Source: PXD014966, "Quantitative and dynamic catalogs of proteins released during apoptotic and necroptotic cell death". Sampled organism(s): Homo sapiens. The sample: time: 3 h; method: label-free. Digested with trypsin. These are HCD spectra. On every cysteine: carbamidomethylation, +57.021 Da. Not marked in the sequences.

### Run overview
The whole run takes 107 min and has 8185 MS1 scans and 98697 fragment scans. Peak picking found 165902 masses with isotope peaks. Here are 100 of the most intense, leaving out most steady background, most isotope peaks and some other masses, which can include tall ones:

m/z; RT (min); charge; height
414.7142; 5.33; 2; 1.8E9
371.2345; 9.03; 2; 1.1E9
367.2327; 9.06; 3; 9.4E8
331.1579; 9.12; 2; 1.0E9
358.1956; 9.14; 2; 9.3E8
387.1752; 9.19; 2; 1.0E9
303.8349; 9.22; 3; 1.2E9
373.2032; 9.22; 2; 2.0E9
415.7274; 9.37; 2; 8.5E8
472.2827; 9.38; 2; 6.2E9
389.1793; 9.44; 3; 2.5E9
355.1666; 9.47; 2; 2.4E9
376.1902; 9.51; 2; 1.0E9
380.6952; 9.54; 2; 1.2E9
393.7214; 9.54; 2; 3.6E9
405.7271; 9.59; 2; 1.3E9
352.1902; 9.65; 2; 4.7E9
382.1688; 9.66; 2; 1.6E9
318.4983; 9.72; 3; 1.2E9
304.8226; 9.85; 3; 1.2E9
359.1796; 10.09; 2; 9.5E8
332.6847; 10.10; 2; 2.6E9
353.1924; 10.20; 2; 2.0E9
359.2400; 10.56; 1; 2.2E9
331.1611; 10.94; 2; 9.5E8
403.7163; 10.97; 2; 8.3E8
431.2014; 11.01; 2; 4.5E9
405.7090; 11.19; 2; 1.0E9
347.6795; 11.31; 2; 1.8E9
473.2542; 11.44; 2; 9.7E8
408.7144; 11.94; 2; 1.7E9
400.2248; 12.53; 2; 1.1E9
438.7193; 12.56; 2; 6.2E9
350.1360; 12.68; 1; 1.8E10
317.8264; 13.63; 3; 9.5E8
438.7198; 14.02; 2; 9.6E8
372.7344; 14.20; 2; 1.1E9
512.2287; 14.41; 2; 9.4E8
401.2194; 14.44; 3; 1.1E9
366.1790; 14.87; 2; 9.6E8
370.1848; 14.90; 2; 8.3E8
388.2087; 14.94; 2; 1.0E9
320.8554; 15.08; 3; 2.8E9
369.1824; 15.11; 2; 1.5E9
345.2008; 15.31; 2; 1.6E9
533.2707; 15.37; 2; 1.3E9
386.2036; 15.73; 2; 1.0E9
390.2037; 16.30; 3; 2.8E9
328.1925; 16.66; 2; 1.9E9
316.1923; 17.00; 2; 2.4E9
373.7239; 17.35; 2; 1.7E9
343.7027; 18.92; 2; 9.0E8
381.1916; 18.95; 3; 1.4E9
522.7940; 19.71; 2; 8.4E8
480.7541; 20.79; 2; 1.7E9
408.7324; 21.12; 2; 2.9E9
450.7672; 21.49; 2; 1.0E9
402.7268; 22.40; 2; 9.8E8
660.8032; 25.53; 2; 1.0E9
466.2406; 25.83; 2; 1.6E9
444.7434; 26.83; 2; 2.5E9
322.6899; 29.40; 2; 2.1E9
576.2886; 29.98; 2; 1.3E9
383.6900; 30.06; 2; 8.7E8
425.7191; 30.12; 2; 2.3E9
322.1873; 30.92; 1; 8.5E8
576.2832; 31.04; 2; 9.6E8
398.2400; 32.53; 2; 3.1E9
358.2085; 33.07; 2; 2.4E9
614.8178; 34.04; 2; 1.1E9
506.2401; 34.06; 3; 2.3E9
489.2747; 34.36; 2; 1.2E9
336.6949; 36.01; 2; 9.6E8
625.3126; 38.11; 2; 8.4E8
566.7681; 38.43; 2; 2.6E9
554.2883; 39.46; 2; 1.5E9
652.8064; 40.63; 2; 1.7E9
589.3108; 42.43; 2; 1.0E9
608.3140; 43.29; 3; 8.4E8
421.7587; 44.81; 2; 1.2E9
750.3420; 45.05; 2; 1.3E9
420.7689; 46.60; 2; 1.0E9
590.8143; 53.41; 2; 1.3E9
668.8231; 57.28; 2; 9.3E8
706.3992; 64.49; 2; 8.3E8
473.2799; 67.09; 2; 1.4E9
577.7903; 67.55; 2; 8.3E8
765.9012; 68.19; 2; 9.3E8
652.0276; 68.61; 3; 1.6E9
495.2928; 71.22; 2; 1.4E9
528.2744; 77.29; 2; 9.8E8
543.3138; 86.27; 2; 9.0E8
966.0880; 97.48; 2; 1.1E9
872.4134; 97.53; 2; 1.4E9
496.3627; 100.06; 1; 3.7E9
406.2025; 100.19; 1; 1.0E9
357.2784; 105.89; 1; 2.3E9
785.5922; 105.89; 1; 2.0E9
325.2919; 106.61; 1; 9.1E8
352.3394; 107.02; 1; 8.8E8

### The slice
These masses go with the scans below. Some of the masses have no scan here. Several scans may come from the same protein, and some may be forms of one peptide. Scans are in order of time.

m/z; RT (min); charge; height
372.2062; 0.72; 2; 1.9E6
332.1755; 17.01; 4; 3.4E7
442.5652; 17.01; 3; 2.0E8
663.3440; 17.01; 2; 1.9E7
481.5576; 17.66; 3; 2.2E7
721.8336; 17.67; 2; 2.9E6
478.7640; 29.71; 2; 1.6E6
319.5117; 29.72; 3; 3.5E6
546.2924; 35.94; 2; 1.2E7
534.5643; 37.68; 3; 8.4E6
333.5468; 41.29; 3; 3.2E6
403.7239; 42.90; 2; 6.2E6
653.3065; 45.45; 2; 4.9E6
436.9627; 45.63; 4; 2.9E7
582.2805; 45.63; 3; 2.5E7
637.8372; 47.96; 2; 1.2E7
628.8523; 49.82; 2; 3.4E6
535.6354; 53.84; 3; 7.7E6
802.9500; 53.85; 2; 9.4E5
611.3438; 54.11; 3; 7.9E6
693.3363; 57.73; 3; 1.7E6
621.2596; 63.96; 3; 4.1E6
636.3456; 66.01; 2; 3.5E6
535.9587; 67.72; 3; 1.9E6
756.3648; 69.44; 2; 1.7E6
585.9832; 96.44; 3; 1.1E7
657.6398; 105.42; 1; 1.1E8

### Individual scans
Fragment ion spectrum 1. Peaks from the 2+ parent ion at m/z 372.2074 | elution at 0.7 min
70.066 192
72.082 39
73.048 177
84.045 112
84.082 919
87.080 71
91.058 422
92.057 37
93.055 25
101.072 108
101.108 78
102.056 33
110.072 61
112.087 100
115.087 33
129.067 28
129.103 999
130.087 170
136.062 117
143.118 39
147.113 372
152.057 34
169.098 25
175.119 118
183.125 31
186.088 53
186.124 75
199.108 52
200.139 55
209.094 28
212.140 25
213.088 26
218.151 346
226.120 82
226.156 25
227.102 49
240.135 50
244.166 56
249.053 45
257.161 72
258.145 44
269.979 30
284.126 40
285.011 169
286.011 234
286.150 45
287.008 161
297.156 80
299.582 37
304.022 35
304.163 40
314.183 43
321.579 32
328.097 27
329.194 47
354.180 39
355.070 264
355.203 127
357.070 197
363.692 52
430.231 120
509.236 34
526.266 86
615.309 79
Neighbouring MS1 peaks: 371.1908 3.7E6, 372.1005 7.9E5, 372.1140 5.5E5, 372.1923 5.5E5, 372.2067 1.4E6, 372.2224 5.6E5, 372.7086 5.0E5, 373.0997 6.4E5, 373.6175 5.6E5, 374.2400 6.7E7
Labelled peaks: y1 +K (147.113); y2 +A (218.151); y4 +PD (430.231); y6 +GQ (615.309); b2 +KG (186.124); b3 +Q (314.183); b5 +PD (526.266); y1-H2O (129.103); y1-NH3 (130.087); y2-H2O (200.139); b2-NH3 (169.098); b3-NH3 (297.156); b5-NH3 (509.236); a1 (101.108); precursor-NH3²⁺ (363.692); internal PDA (284.126); imm P (70.066); imm Q-NH3 (84.045); imm K-NH3 (84.082); imm Q (101.072)
Proposed peptide: KGQPDAK, probability 98%
Protein: Peptidyl-prolyl cis-trans isomerase FKBP3 (FKBP3, Q00688)

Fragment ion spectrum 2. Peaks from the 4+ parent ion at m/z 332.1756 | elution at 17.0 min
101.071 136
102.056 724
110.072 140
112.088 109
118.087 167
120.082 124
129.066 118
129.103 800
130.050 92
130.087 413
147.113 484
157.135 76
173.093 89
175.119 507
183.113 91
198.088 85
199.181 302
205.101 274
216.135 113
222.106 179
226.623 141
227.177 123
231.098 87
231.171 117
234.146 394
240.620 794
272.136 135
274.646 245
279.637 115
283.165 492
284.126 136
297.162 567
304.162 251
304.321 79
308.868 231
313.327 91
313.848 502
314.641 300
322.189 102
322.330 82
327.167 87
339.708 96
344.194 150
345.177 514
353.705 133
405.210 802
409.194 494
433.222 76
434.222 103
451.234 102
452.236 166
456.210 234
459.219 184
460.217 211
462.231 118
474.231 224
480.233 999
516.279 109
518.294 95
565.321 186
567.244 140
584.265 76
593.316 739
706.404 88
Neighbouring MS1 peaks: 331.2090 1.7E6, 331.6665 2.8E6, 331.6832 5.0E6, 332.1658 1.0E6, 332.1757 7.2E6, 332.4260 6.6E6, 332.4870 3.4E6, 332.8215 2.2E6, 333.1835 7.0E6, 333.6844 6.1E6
Labelled peaks: y1 +K (147.113); y2 +S (234.146); b2 +RD (272.136); b3 +H (409.194); b3²⁺ (205.101); b4 +A (480.233); b4²⁺ (240.620); b5 +L (593.316); b5²⁺ (297.162); b6 +L (706.404); b6²⁺ (353.705); y1-H2O (129.103); y1-NH3 (130.087); y2-H2O (216.135); y3-H2O (344.194); y3-NH3 (345.177); y3-NH3²⁺ (173.093); b8-NH3²⁺ (474.231); a4 (452.236); a5 (565.321); internal LL-CO (199.181); internal LL (227.177); internal HAL (322.189); imm Q (101.071); imm E (102.056); imm H (110.072); imm R-NH3 (112.088)
Proposed peptide: RDHALLEEQSK, probability 99%
Protein: Alpha-actinin-4 (ACTN4, O43707)

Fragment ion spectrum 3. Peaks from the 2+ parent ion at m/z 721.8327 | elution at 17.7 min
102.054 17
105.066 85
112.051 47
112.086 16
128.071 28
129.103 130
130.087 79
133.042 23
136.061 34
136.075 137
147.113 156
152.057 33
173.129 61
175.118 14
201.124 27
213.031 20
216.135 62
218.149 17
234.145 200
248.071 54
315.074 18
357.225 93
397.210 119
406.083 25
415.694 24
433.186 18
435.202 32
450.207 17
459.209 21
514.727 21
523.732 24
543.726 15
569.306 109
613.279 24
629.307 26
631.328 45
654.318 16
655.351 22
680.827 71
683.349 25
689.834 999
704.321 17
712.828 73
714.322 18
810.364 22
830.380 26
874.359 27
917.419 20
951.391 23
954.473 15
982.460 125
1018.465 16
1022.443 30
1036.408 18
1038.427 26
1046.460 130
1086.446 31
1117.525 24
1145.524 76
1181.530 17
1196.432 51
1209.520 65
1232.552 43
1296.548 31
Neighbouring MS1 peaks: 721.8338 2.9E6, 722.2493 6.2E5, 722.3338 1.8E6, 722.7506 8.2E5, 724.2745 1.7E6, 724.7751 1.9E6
Labelled peaks: y1 +K (147.113); y2 +S (234.145); y3 +Y (397.210); y5 +SE (613.279); y7 +NM[+15.9949] (874.359); y9 +PD (1086.446); y9²⁺ (543.726); b2 +SI (201.124); b3 +R (357.225); b5 +PD (569.306); b6 +N (683.349); b7 +M[+15.9949] (830.380); b7²⁺ (415.694); b8 +S (917.419); b8²⁺ (459.209); b9 +E (1046.460); b9²⁺ (523.732); b10 +Y (1209.520); b11 +S (1296.548); y1-H2O (129.103); y1-NH3 (130.087); y2-H2O (216.135); y7-CH4SO (810.364); y9-CH4SO (1022.443); b8-H2O²⁺ (450.207); b9-CH4SO (982.460); b9-H2O²⁺ (514.727); b10-CH4SO (1145.524); b11-CH4SO (1232.552); a2 (173.129); a6 (655.351); a9 (1018.465); a10 (1181.530); precursor-CH4SO²⁺ (689.834); precursor-H2O²⁺ (712.828); imm E (102.054); imm R-NH3 (112.086); imm Y (136.075)
Proposed peptide: SIRPDNM[+15.9949]SEYSK, probability 99%
Protein: Histone deacetylase 1 (HDAC1, Q13547) (or a close relative)

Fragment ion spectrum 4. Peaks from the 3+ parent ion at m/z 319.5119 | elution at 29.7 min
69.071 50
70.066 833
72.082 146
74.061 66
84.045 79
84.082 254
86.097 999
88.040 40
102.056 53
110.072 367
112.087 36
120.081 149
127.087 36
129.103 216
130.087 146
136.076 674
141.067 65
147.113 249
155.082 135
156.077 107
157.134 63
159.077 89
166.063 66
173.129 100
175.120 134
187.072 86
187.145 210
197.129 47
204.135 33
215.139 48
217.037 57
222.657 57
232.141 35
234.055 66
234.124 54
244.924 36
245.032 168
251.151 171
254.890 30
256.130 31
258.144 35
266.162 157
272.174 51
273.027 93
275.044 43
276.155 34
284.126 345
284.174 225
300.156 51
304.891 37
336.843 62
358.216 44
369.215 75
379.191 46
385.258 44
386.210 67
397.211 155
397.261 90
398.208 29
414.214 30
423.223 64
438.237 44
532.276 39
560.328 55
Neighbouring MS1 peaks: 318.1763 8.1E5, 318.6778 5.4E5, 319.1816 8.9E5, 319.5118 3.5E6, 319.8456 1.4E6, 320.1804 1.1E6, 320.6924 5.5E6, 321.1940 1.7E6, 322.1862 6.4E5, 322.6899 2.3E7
Labelled peaks: y1 +K (147.113); y1²⁺ (74.061); y2 +H (284.174); y3 +I (397.261); y4 +Y (560.328); b2 +PG (155.082); b3 +E (284.126); b4 +L (397.211); y1-H2O (129.103); y1-NH3 (130.087); y2-H2O (266.162); b4-H2O (379.191); a2 (127.087); a3 (256.130); a4 (369.215); internal GE-CO (159.077); internal GE (187.072); internal IH (251.151); internal GEL (300.156); internal YIH (414.214); imm P (70.066); imm E-H2O (84.045); imm K-NH3 (84.082); imm L/I (86.097); imm E (102.056); imm H (110.072); imm Y (136.076)
Proposed peptide: PGELYIHK, probability 99%
Protein: NAD(P) transhydrogenase, mitochondrial (NNT, Q13423)

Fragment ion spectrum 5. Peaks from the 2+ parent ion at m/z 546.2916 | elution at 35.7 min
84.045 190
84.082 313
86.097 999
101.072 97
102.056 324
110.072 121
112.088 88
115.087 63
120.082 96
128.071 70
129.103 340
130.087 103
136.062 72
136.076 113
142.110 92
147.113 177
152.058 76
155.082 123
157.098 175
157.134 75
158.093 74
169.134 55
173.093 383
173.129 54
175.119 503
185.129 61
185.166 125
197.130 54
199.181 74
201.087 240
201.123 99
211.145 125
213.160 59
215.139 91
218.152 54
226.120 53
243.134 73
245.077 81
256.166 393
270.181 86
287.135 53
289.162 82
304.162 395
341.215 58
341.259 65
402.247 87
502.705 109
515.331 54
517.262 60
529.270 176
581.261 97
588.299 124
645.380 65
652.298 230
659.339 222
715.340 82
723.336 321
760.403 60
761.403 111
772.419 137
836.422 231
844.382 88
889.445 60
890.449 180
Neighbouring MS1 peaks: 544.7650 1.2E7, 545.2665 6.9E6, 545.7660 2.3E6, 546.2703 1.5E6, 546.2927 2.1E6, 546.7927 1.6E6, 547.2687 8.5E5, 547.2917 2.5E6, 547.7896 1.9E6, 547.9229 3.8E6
Labelled peaks: y1 +K (147.113); y2 +A (218.152); y5 +SM[+15.9949]E (581.261); y6 +A (652.298); y7 +A (723.336); y8 +L (836.422); b2 +VG (157.098); b3 +V (256.166); y1-NH3 (130.087); y2-NH3 (201.123); y5-CH4SO (517.262); y6-CH4SO (588.299); y7-CH4SO (659.339); y8-CH4SO (772.419); a2 (129.103); internal GVL (270.181); imm E-H2O (84.045); imm K-NH3 (84.082); imm L/I (86.097); imm E (102.056)
Proposed peptide: VGVLAASM[+15.9949]EAK, probability 99%
Protein: LIM domain and actin-binding protein 1 (LIMA1, Q9UHB6)

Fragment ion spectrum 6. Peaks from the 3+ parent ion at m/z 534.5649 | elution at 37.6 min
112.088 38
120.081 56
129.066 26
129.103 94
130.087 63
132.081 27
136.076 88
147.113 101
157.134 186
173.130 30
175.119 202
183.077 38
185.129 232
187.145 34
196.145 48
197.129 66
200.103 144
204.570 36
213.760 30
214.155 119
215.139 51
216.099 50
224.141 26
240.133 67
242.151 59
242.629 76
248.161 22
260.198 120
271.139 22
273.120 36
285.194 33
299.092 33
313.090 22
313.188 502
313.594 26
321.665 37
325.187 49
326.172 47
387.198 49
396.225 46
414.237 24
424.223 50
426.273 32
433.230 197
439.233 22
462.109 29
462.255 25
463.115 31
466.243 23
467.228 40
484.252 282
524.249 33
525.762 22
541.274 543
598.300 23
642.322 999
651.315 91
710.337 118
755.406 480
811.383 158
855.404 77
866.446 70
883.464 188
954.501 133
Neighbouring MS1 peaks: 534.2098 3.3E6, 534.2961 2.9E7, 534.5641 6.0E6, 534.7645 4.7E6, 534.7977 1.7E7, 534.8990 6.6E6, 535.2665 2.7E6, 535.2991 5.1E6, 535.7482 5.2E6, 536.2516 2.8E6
Labelled peaks: y1 +K (147.113); y2 +I (260.198); y4 +SD (462.255); b3 +HRD[+52.9115] (462.109); b4²⁺ +Y (313.090); y1-H2O (129.103); y1-NH3 (130.087); imm R-NH3 (112.088); imm Y (136.076)
Proposed peptide: HRDYETATLSDIK plus an iron(III) ion in place of three protons (+52.911 Da), site not determined, probability 40%
Protein: Alpha-actinin-4 (ACTN4, O43707), if the peptide is right

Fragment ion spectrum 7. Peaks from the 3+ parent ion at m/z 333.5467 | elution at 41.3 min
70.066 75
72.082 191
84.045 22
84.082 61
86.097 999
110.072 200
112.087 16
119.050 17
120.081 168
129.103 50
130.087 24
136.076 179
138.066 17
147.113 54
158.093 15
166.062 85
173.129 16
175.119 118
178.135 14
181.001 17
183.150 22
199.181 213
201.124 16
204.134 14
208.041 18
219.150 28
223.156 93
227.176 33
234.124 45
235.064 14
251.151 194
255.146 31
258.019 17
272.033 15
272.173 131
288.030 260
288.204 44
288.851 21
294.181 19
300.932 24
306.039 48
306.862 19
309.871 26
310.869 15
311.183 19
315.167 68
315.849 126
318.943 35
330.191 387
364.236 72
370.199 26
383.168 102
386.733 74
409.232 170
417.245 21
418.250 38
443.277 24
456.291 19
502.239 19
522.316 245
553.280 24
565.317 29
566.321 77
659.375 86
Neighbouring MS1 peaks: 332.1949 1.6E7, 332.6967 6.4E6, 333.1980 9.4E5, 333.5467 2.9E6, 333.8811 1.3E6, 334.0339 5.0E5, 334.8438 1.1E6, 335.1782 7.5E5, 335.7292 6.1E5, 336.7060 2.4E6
Labelled peaks: y1 +R (175.119); y2 +P (272.173); y3 +H (409.232); y4 +L (522.316); y5 +H (659.375); y5²⁺ (330.191); y6²⁺ +I (386.733); y7²⁺ +L (443.277); b2 +LL (227.176); b6²⁺ (364.236); y1-NH3 (158.093); y2-NH3 (255.146); a2 (199.181); internal IH-CO (223.156); internal IH (251.151); imm P (70.066); imm L/I (86.097); imm H (110.072); imm R-NH3 (112.087)
Proposed peptide: LLIHLHPR, probability 99%
Protein: Negative elongation factor B (NELFB, Q8WX92)

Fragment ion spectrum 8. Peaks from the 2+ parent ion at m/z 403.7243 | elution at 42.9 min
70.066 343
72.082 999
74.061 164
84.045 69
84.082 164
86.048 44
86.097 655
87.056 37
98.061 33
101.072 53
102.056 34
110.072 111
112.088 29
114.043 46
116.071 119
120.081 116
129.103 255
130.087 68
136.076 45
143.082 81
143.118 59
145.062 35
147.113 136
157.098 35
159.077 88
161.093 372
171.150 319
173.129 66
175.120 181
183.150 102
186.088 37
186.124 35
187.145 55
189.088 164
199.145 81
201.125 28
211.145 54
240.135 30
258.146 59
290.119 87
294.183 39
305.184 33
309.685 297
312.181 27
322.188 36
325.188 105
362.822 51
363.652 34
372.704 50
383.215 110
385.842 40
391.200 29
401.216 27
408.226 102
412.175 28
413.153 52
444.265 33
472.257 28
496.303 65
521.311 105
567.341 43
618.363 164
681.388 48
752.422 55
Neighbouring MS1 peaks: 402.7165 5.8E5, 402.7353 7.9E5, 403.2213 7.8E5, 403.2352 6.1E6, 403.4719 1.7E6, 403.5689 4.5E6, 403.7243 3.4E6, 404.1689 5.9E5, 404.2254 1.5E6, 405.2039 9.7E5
Labelled peaks: y1 +K (147.113); y2 +F (294.183); y3 +N (408.226); y4 +L (521.311); y5 +P (618.363); y5²⁺ (309.685); b2 +TS (189.088); y1-H2O (129.103); y1-NH3 (130.087); y3-NH3 (391.200); a1 (74.061); a2 (161.093); a3 (258.146); internal PLN (325.188); internal PLNF (472.257); imm P (70.066); imm K-NH3 (84.082); imm L/I (86.097); imm N (87.056); imm F (120.081)
Proposed peptide: TSPLNFK, probability 99%
Protein: Tyrosine-protein kinase BTK (BTK, Q06187)
Likely interfering peptide: VVTGVANALAHR, 3+, precursor 403.23. Ions: y1 (175.120); b2 (199.145); y2 (312.181); y3 (383.215); y4 (496.303); y5 (567.341); y7 (752.422)

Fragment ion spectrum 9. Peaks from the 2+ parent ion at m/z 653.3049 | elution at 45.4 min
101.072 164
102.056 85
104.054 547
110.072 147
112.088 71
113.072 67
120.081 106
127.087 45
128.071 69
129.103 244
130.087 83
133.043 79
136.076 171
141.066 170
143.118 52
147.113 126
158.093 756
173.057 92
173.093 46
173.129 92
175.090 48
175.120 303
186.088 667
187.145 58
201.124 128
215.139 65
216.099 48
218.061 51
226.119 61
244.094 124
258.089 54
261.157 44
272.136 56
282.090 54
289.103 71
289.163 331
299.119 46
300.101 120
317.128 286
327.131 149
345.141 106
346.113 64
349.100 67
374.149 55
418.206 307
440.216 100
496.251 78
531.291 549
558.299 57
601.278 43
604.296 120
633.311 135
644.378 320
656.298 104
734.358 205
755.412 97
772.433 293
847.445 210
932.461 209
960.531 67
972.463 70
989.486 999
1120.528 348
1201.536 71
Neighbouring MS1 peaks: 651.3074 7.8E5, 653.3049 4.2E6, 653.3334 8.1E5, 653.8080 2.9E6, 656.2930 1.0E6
Labelled peaks: y1 +R (175.120); y2 +N (289.163); y3 +E (418.206); y4 +L (531.291); y5 +I (644.378); y6 +Q (772.433); y7 +C (932.461); y8 +G (989.486); y9 +M (1120.528); b2 +NA (186.088); b3 +M (317.128); b4 +G (374.149); y2-NH3 (272.136); y6-NH3 (755.412); y8-NH3 (972.463); b3-H2O (299.119); b3-NH3 (300.101); a2 (158.093); internal EN-CO (216.099); internal GC (218.061); internal EN (244.094); internal MGC (349.100); imm Q (101.072); imm E (102.056); imm M (104.054); imm R-NH3 (112.088); imm C(cam) (133.043)
Proposed peptide: NAMGCQILENR, probability 99%
Protein: Tyrosine-protein kinase BTK (BTK, Q06187)

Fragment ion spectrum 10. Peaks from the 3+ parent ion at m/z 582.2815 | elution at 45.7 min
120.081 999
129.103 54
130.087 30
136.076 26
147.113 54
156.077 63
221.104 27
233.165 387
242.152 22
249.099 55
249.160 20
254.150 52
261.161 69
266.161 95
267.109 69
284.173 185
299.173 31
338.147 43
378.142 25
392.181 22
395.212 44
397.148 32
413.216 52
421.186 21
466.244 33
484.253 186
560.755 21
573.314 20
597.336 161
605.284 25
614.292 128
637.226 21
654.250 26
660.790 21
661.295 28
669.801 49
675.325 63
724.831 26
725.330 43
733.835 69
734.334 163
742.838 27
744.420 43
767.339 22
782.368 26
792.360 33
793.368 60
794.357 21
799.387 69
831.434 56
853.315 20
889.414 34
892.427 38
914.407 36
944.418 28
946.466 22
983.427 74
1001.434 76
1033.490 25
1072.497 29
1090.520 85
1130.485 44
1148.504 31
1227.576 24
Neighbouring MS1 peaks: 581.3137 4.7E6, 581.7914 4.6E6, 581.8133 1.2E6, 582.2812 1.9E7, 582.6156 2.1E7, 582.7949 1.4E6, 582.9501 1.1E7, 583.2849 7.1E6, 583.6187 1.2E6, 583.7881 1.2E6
Labelled peaks: y1 +K (147.113); y2 +H (284.173); y3 +E (413.216); y4 +A (484.253); y5 +L (597.336); y5²⁺ (299.173); y7 +SF (831.434); y8 +D (946.466); y9 +S (1033.490); y10 +G (1090.520); y11 +H (1227.576); y11²⁺ (614.292); y13²⁺ +QE (742.838); b2 +FL (261.161); b8 (914.407); b9 +S (1001.434); b10 +F (1148.504); y1-H2O (129.103); y1-NH3 (130.087); y2-H2O (266.161); y4-H2O (466.244); y11-H2O²⁺ (605.284); y13-H2O²⁺ (733.835); y13-NH3²⁺ (734.334); b9-H2O (983.427); b10-H2O (1130.485); a2 (233.165); internal LQ (242.152); internal EH-H2O (249.099); internal EH (267.109); internal AEH (338.147); internal HGSD (397.148); imm F (120.081)
Proposed peptide: FLQEHGSDSFLAEHK, probability 99%
Protein: Peptidyl-prolyl cis-trans isomerase FKBP3 (FKBP3, Q00688)

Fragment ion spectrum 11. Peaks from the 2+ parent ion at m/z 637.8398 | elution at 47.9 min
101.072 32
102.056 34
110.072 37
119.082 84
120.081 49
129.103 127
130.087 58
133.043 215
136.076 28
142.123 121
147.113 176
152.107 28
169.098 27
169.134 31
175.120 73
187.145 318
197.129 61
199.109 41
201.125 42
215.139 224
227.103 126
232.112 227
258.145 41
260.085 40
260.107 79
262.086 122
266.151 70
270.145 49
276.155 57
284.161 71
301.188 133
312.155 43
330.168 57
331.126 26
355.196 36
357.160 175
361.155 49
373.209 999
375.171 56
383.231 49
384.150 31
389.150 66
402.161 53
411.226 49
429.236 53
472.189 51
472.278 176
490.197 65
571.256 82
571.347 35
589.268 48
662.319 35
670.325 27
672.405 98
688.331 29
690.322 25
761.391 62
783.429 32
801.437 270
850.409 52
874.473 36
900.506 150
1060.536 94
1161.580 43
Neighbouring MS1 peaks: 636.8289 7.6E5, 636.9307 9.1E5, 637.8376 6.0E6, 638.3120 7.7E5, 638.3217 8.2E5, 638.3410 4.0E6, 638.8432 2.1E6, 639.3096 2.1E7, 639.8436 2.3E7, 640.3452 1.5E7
Labelled peaks: y1 +K (147.113); y2 +E (276.155); y3 +P (373.209); y4 +V (472.278); y5 +V (571.347); y7 +ET (801.437); y8 +V (900.506); y9 +C (1060.536); y10 +T (1161.580); b2 +IT (215.139); b3 +C (375.171); y1-H2O (129.103); y1-NH3 (130.087); y2-H2O (258.145); y3-H2O (355.196); y7-H2O (783.429); b2-H2O (197.129); b3-H2O (357.160); a2 (187.145); internal PE-CO (199.109); internal TV (201.125); internal PE (227.103); internal CV-CO (232.112); internal CV (260.107); internal TC (262.086); internal VET-H2O (312.155); internal VET (330.168); internal TCV (361.155); internal CVE (389.150); internal VETV (429.236); internal TCVE (490.197); imm E (102.056); imm C(cam) (133.043)
Proposed peptide: ITCVETVVPEK, probability 99%
Protein: Tyrosine-protein kinase BTK (BTK, Q06187)

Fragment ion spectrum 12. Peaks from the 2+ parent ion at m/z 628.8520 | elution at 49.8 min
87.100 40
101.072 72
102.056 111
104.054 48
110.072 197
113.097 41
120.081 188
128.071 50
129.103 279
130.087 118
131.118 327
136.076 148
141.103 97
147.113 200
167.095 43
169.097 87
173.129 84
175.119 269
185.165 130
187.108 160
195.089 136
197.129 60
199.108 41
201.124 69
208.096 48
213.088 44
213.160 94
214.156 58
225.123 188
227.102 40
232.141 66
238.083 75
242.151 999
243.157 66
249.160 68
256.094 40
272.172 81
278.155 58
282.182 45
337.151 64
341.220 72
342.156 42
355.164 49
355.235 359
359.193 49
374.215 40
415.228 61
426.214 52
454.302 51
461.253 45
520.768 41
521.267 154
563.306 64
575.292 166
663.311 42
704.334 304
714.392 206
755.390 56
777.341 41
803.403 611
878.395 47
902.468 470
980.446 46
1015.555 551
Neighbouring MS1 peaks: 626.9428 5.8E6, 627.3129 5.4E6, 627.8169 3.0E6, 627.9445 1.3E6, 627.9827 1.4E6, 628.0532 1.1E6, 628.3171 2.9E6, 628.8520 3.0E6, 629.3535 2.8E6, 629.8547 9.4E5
Labelled peaks: y1 +R (175.119); y3 +AQ (374.215); y4 +S (461.253); y5 +N (575.292); y6 +E (704.334); y7 +V (803.403); y8 +V (902.468); y9 +L (1015.555); b2 +LQ (242.151); b3 +L (355.235); b4 +V (454.302); y10-H2O²⁺ (563.306); b2-NH3 (225.123); a2 (214.156); internal LV-CO (185.165); internal LV (213.160); internal QLV (341.220); imm Q (101.072); imm E (102.056)
Proposed peptide: LQLVVENSAQR, probability 99%
Protein: Coiled-coil domain-containing protein 22 (CCDC22, O60826)

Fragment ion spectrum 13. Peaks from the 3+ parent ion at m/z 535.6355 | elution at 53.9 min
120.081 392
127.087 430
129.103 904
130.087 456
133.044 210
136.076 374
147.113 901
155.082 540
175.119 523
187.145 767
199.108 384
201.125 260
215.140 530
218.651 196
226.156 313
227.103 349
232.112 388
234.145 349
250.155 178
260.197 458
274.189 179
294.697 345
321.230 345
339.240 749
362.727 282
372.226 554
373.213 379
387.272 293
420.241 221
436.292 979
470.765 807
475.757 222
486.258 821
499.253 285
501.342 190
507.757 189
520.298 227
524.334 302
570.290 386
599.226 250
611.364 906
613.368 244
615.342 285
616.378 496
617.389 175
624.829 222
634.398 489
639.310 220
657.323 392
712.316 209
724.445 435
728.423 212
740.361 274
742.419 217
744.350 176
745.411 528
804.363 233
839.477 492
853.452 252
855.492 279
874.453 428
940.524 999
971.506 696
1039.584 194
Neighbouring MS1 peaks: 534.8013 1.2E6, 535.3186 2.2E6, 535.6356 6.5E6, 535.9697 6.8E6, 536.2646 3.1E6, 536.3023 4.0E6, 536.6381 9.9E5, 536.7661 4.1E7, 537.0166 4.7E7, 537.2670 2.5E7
Labelled peaks: y1 +K (147.113); y2 +L (260.197); y3²⁺ +I (187.145); y4 +Q (501.342); y6 +ED (745.411); y6²⁺ (373.213); y7 +E (874.453); y8 +P (971.506); y8²⁺ (486.258); b2 +KP (226.156); b3 +L (339.240); b4 +P (436.292); b4²⁺ (218.651); b6 +PT (634.398); y1-H2O (129.103); y1-NH3 (130.087); y11-H2O²⁺ (624.829); b3-H2O (321.230); internal PEEDQI (712.316)
Proposed peptide: KPLPPTPEEDQILK, probability 99%
Protein: Tyrosine-protein kinase BTK (BTK, Q06187)

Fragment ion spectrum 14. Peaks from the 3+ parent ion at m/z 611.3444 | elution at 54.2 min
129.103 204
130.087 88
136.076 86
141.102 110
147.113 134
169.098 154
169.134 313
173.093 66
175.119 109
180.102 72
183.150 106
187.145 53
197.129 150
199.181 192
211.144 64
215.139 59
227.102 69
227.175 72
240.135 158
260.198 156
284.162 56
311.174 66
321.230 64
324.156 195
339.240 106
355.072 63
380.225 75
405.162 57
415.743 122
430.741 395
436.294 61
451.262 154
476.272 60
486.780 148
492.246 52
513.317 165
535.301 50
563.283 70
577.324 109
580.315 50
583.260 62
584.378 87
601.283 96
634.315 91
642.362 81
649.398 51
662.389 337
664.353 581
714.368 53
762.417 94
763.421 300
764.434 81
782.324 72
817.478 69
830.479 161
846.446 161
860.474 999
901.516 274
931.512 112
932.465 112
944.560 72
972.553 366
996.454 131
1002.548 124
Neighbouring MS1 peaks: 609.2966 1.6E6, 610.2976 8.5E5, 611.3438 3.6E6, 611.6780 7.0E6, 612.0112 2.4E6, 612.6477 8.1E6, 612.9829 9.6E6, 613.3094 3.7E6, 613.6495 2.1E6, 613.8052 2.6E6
Labelled peaks: y1 +K (147.113); y2 +L (260.198); y4 +SE (476.272); y5 +T (577.324); y6 +S (664.353); y7 +V (763.421); y8 +P (860.474); y8²⁺ (430.741); y9 +A (931.512); y10 +A (1002.548); b3 +KPL (339.240); b4 +P (436.294); b6 +PE (662.389); b7²⁺ +P (380.225); b8 +A (830.479); b8²⁺ (415.743); b9 +A (901.516); b9²⁺ (451.262); b10 +A (972.553); b10²⁺ (486.780); y1-H2O (129.103); y1-NH3 (130.087); b3-H2O (321.230); a10 (944.560); internal PA-CO (141.102); internal PA (169.098); internal PV-CO (169.134); internal PL-CO (183.150); internal PV (197.129); internal PL (211.144); internal PE (227.102); internal PAA (240.135); internal PVS (284.162); internal PAAA (311.174); internal PPE (324.156); internal STSE (405.162); internal PPEPA (492.246); internal PPEPAA (563.283); internal PVSTSE (601.283)
Proposed peptide: KPLPPEPAAAPVSTSELK, probability 99%
Protein: Tyrosine-protein kinase BTK (BTK, Q06187)

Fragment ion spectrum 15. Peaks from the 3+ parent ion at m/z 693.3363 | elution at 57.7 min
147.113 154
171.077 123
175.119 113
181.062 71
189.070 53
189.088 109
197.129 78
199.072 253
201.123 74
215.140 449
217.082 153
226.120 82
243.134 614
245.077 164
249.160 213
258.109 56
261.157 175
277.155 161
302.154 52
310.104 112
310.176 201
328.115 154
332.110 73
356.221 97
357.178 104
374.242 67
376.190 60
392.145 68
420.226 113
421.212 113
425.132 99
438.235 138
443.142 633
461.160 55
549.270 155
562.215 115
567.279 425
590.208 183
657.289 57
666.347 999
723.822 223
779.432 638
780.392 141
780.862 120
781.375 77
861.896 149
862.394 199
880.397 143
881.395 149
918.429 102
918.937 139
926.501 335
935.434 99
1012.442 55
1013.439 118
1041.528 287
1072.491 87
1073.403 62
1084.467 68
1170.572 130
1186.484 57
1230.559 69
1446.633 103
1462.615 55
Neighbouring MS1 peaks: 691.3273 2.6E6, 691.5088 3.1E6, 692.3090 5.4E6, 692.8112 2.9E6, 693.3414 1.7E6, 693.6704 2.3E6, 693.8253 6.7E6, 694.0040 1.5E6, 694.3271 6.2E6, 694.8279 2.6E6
Labelled peaks: y1 +K (147.113); y2 +N (261.157); y3 +I (374.242); y8 (935.434); y9 +H (1072.491); y11 +GT (1230.559); y13 +SE (1446.633); y13²⁺ (723.822); y15²⁺ +YI (861.896); y16²⁺ +I (918.429); b2 +LE (243.134); b3 +I (356.221); a2 (215.140); y15²⁺ M+1 (862.394); y16²⁺ M+1 (918.937)
Proposed peptide: LEIYISEGTHSTEEDINK, probability 99%
Protein: Cytosolic iron-sulfur assembly component 2A (CIAO2A, Q9H5X1)
Likely interfering peptide: ESEDFIVEQYK, 2+, precursor 693.82. Ions: b2 (217.082); y2 (310.176); y3 (438.235); y4 (567.279); y5 (666.347); y6 (779.432); y7 (926.501); y8 (1041.528); y9 (1170.572)

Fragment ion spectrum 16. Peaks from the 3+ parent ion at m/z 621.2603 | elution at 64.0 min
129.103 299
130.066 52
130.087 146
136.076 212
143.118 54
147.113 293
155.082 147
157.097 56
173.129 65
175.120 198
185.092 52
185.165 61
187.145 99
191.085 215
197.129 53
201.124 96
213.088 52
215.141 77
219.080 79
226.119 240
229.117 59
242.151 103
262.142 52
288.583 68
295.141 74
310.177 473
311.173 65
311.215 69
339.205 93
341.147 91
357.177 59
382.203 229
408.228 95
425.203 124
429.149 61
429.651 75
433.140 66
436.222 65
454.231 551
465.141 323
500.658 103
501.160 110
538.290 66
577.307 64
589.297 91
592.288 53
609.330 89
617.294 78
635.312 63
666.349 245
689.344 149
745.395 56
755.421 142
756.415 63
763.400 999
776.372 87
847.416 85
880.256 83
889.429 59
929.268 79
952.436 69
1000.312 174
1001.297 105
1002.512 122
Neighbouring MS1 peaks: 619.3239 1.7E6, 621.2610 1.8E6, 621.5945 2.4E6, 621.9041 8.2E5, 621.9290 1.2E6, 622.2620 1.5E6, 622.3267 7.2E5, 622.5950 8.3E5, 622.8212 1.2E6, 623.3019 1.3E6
Labelled peaks: y1 +K (147.113); y2 +Y (310.177); y3 +D (425.203); y4 +L (538.290); y5 +A (609.330); y6 +G (666.349); y7 +P (763.400); y7²⁺ (382.203); b2 +M[+15.9949]A (219.080); b8 (929.268); b9 +A (1000.312); y1-H2O (129.103); y1-NH3 (130.087); y7-H2O (745.395); b2-CH4SO (155.082); a2 (191.085); internal VP (197.129); internal LD-CO (201.124); internal PGA (226.119); internal LD (229.117); internal GAL (242.151); internal PGAL (339.205); internal GALD (357.177); internal PGALD (454.231); internal PGALDY (617.294); imm Y (136.076)
Proposed peptide: M[+15.9949]APYQGPDAVPGALDYK with an iron(III) ion in place of three protons (+52.911 Da); the site is not settled, probability 90%
Protein: Alpha-actinin-4 (ACTN4, O43707)

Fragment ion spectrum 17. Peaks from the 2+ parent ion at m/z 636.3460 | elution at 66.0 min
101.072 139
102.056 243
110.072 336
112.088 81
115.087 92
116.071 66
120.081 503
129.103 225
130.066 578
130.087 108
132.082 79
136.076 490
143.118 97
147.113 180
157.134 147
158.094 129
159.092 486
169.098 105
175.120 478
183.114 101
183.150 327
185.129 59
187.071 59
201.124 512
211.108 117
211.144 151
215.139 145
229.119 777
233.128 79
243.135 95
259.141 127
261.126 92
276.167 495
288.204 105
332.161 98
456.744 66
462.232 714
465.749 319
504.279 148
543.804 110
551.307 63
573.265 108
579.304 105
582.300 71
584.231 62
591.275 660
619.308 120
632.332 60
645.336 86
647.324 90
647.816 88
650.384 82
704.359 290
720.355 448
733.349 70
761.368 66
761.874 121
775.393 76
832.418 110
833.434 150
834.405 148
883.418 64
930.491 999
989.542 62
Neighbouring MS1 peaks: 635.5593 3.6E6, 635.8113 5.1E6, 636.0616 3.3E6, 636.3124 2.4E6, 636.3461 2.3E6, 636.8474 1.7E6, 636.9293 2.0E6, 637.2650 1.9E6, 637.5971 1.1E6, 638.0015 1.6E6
Labelled peaks: y1 +R (175.120); y2 +L (288.204); y4 +SE (504.279); y5 +D (619.308); y6 +T (720.355); y7 +I (833.434); y8 +P (930.491); y8²⁺ (465.749); b2 +EV (229.119); y1-NH3 (158.094); y8-H2O²⁺ (456.744); b2-H2O (211.108); a1 (102.056); a2 (201.124); imm R-NH3 (112.088)
Proposed peptide: EVIPITDSELR, probability 99%
Protein: Serine/threonine-protein phosphatase 4 regulatory subunit 3B (PPP4R3B, Q5MIZ7)
Likely interfering peptide: YPALHKPENQDIDWGALEGETR, 4+, precursor 635.56. Ions: b2 (261.126); y2 (276.167); b3 (332.161); y4 (462.232); y5 (591.275); y6 (704.359); y7 (775.393); y8 (832.418)

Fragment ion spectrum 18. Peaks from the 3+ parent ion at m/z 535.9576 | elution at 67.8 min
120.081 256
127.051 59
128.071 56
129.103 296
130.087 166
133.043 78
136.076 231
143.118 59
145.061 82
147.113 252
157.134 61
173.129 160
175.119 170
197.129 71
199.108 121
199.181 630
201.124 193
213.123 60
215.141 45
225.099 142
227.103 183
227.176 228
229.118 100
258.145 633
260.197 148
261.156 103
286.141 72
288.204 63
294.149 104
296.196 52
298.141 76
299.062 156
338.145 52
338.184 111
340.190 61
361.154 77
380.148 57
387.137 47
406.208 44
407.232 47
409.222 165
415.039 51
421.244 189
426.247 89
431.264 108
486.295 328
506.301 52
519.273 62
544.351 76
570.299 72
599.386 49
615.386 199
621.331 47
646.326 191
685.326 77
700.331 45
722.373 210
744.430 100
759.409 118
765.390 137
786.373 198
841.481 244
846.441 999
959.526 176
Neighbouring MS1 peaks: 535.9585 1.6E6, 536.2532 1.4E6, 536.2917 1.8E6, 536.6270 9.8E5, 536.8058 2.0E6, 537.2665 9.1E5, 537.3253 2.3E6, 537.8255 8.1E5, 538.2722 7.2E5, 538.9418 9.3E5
Labelled peaks: y1 +K (147.113); y2 +I (260.197); y4 +GN (431.264); y5 +L (544.351); y6 +A (615.386); y7 +E (744.430); y8 +P (841.481); y8²⁺ (421.244); b2 +HS (225.099); b3 +I (338.184); b4 +A (409.222); b7 +QLD (765.390); y1-H2O (129.103); y1-NH3 (130.087); b5-H2O (519.273); internal PEA (298.141)
Proposed peptide: HSIAQLDPEALGNIK, probability 99%
Protein: Borealin (CDCA8, Q53HL2)
Likely interfering peptide: ILSLCPEIK, 2+, precursor 536.81. Ions: b2 (227.176); y4 (486.295); y5 (646.326); y6 (759.409); y7 (846.441); y8 (959.526)

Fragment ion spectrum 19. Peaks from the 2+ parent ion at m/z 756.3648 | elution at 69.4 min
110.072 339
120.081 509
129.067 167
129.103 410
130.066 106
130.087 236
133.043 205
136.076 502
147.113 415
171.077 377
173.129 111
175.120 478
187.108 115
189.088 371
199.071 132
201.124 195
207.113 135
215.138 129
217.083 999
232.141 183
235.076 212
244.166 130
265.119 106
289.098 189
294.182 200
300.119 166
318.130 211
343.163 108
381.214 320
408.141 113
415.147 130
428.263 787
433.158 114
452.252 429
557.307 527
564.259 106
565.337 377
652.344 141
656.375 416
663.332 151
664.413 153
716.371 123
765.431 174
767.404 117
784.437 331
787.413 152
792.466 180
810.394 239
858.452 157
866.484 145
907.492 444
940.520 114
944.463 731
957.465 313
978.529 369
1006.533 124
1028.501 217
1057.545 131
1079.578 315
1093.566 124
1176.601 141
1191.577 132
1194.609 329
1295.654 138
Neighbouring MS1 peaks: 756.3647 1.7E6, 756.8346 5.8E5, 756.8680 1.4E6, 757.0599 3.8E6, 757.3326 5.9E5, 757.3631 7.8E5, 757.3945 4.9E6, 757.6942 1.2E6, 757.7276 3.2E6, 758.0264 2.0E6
Labelled peaks: y1 +K (147.113); y2 +F (294.182); y3 +S (381.214); y4 +A (452.252); y5 +I (565.337); y7 +QV (792.466); y8 +D (907.492); y9 +A (978.529); y10 +T (1079.578); y11 +D (1194.609); y12 +T (1295.654); b2 +TD (217.083); b3 +T (318.130); b4 +D (433.158); y1-H2O (129.103); y1-NH3 (130.087); y11-H2O (1176.601); b2-H2O (199.071); b3-H2O (300.119); b4-H2O (415.147); a2 (189.088); internal DQV (343.163); imm F (120.081)
Proposed peptide: TDTDTADQVIASFK, probability 99%
Protein: Alpha-actinin-4 (ACTN4, O43707)

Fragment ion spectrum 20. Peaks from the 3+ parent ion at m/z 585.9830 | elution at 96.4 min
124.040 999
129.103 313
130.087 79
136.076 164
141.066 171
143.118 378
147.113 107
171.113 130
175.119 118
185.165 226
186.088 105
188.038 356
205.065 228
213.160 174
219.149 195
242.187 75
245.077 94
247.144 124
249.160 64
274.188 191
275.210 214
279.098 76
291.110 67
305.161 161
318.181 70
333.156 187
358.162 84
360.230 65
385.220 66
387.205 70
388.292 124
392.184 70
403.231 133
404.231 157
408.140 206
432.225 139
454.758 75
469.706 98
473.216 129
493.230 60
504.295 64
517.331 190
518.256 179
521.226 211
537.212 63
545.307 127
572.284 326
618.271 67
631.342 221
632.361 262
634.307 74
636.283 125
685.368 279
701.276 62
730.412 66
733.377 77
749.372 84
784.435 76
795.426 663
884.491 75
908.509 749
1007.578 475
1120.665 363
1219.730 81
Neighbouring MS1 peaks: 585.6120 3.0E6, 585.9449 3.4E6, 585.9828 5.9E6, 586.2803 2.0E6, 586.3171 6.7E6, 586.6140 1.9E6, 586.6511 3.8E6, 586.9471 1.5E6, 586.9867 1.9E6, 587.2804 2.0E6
Labelled peaks: y1 +K (147.113); y2 +K (275.210); y3 +I (388.292); y4 +E (517.331); y5 +D (632.361); y6 +Y (795.426); y7 +L (908.509); y7²⁺ (454.758); y8 +V (1007.578); y8²⁺ (504.295); y9 +L (1120.665); y10 +V (1219.730); b2 +GM[+15.9949] (205.065); b6 (537.212); b7 +V (636.283); b8 +L (749.372); y1-H2O (129.103); y1-NH3 (130.087); b2-CH4SO (141.066); b6-CH4SO (473.216); b7-CH4SO (572.284); b7-H2O (618.271); b8-CH4SO (685.368); b9-CH4SO (784.435); internal GGA (186.088); internal AFV (318.181); internal GGAF (333.156); internal DEI (358.162); internal FVL (360.230); internal LYD (392.184); internal YDE (408.140); internal LYDE (521.226); imm Y (136.076)
Proposed peptide: GM[+15.9949]GGAFVLVLYDEIKK, probability 50%; or GM[+15.9949]GGAFVLVLYDELKK, probability 50%
Protein: ADP/ATP translocase 2 (SLC25A5, P05141) (or a close relative)

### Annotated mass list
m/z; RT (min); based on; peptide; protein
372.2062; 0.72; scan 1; KGQPDAK; FKBP3
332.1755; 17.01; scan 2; RDHALLEEQSK; ACTN4
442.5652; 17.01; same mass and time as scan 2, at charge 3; RDHALLEEQSK; ACTN4
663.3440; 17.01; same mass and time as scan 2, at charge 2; RDHALLEEQSK; ACTN4
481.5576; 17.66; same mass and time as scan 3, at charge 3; SIRPDNM[+15.9949]SEYSK; HDAC1 (or a close relative)
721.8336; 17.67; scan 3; SIRPDNM[+15.9949]SEYSK; HDAC1 (or a close relative)
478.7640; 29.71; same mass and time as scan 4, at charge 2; PGELYIHK; NNT
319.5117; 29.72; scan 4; PGELYIHK; NNT
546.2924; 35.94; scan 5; VGVLAASM[+15.9949]EAK; LIMA1
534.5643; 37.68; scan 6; HRDYETATLSDIK, carrying an iron(III) ion in place of three protons (+52.911 Da) at an undetermined site (only a guess); ACTN4, if the peptide is right
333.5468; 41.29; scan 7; LLIHLHPR; NELFB
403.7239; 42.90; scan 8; TSPLNFK; BTK
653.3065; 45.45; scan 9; NAMGCQILENR; BTK
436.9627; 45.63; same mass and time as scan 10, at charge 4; FLQEHGSDSFLAEHK; FKBP3
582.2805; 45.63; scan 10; FLQEHGSDSFLAEHK; FKBP3
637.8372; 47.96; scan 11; ITCVETVVPEK; BTK
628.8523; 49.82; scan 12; LQLVVENSAQR; CCDC22
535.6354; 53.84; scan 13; KPLPPTPEEDQILK; BTK
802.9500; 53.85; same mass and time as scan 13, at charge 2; KPLPPTPEEDQILK; BTK
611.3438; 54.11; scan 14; KPLPPEPAAAPVSTSELK; BTK
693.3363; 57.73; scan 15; LEIYISEGTHSTEEDINK; CIAO2A
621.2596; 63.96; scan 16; M[+15.9949]APYQGPDAVPGALDYK, carrying an iron(III) ion in place of three protons (+52.911 Da) at an undetermined site; ACTN4
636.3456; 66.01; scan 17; EVIPITDSELR; PPP4R3B
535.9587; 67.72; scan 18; HSIAQLDPEALGNIK; CDCA8
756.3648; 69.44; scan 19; TDTDTADQVIASFK; ACTN4
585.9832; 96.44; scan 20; GM[+15.9949]GGAFVLVLYDEIKK (I or L uncertain); SLC25A5 (or a close relative)
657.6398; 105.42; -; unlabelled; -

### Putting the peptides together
- Scans 1 and 10: 2 peptides of Peptidyl-prolyl cis-trans isomerase FKBP3 (FKBP3, Q00688). These scans cover residues 28-42 and 201-207 of its 224 residues.
- Scans 2, 16 and 19: 3 peptides of Alpha-actinin-4 (ACTN4, O43707). These scans cover residues 633-643, 840-853 and 883-899 of its 911 residues. Scan 6 may belong here too.
- Scans 8, 9, 11, 13 and 14: 5 peptides of Tyrosine-protein kinase BTK (BTK, Q06187). These scans cover residues 20-26, 61-71, 161-171 and 186-217 of its 659 residues.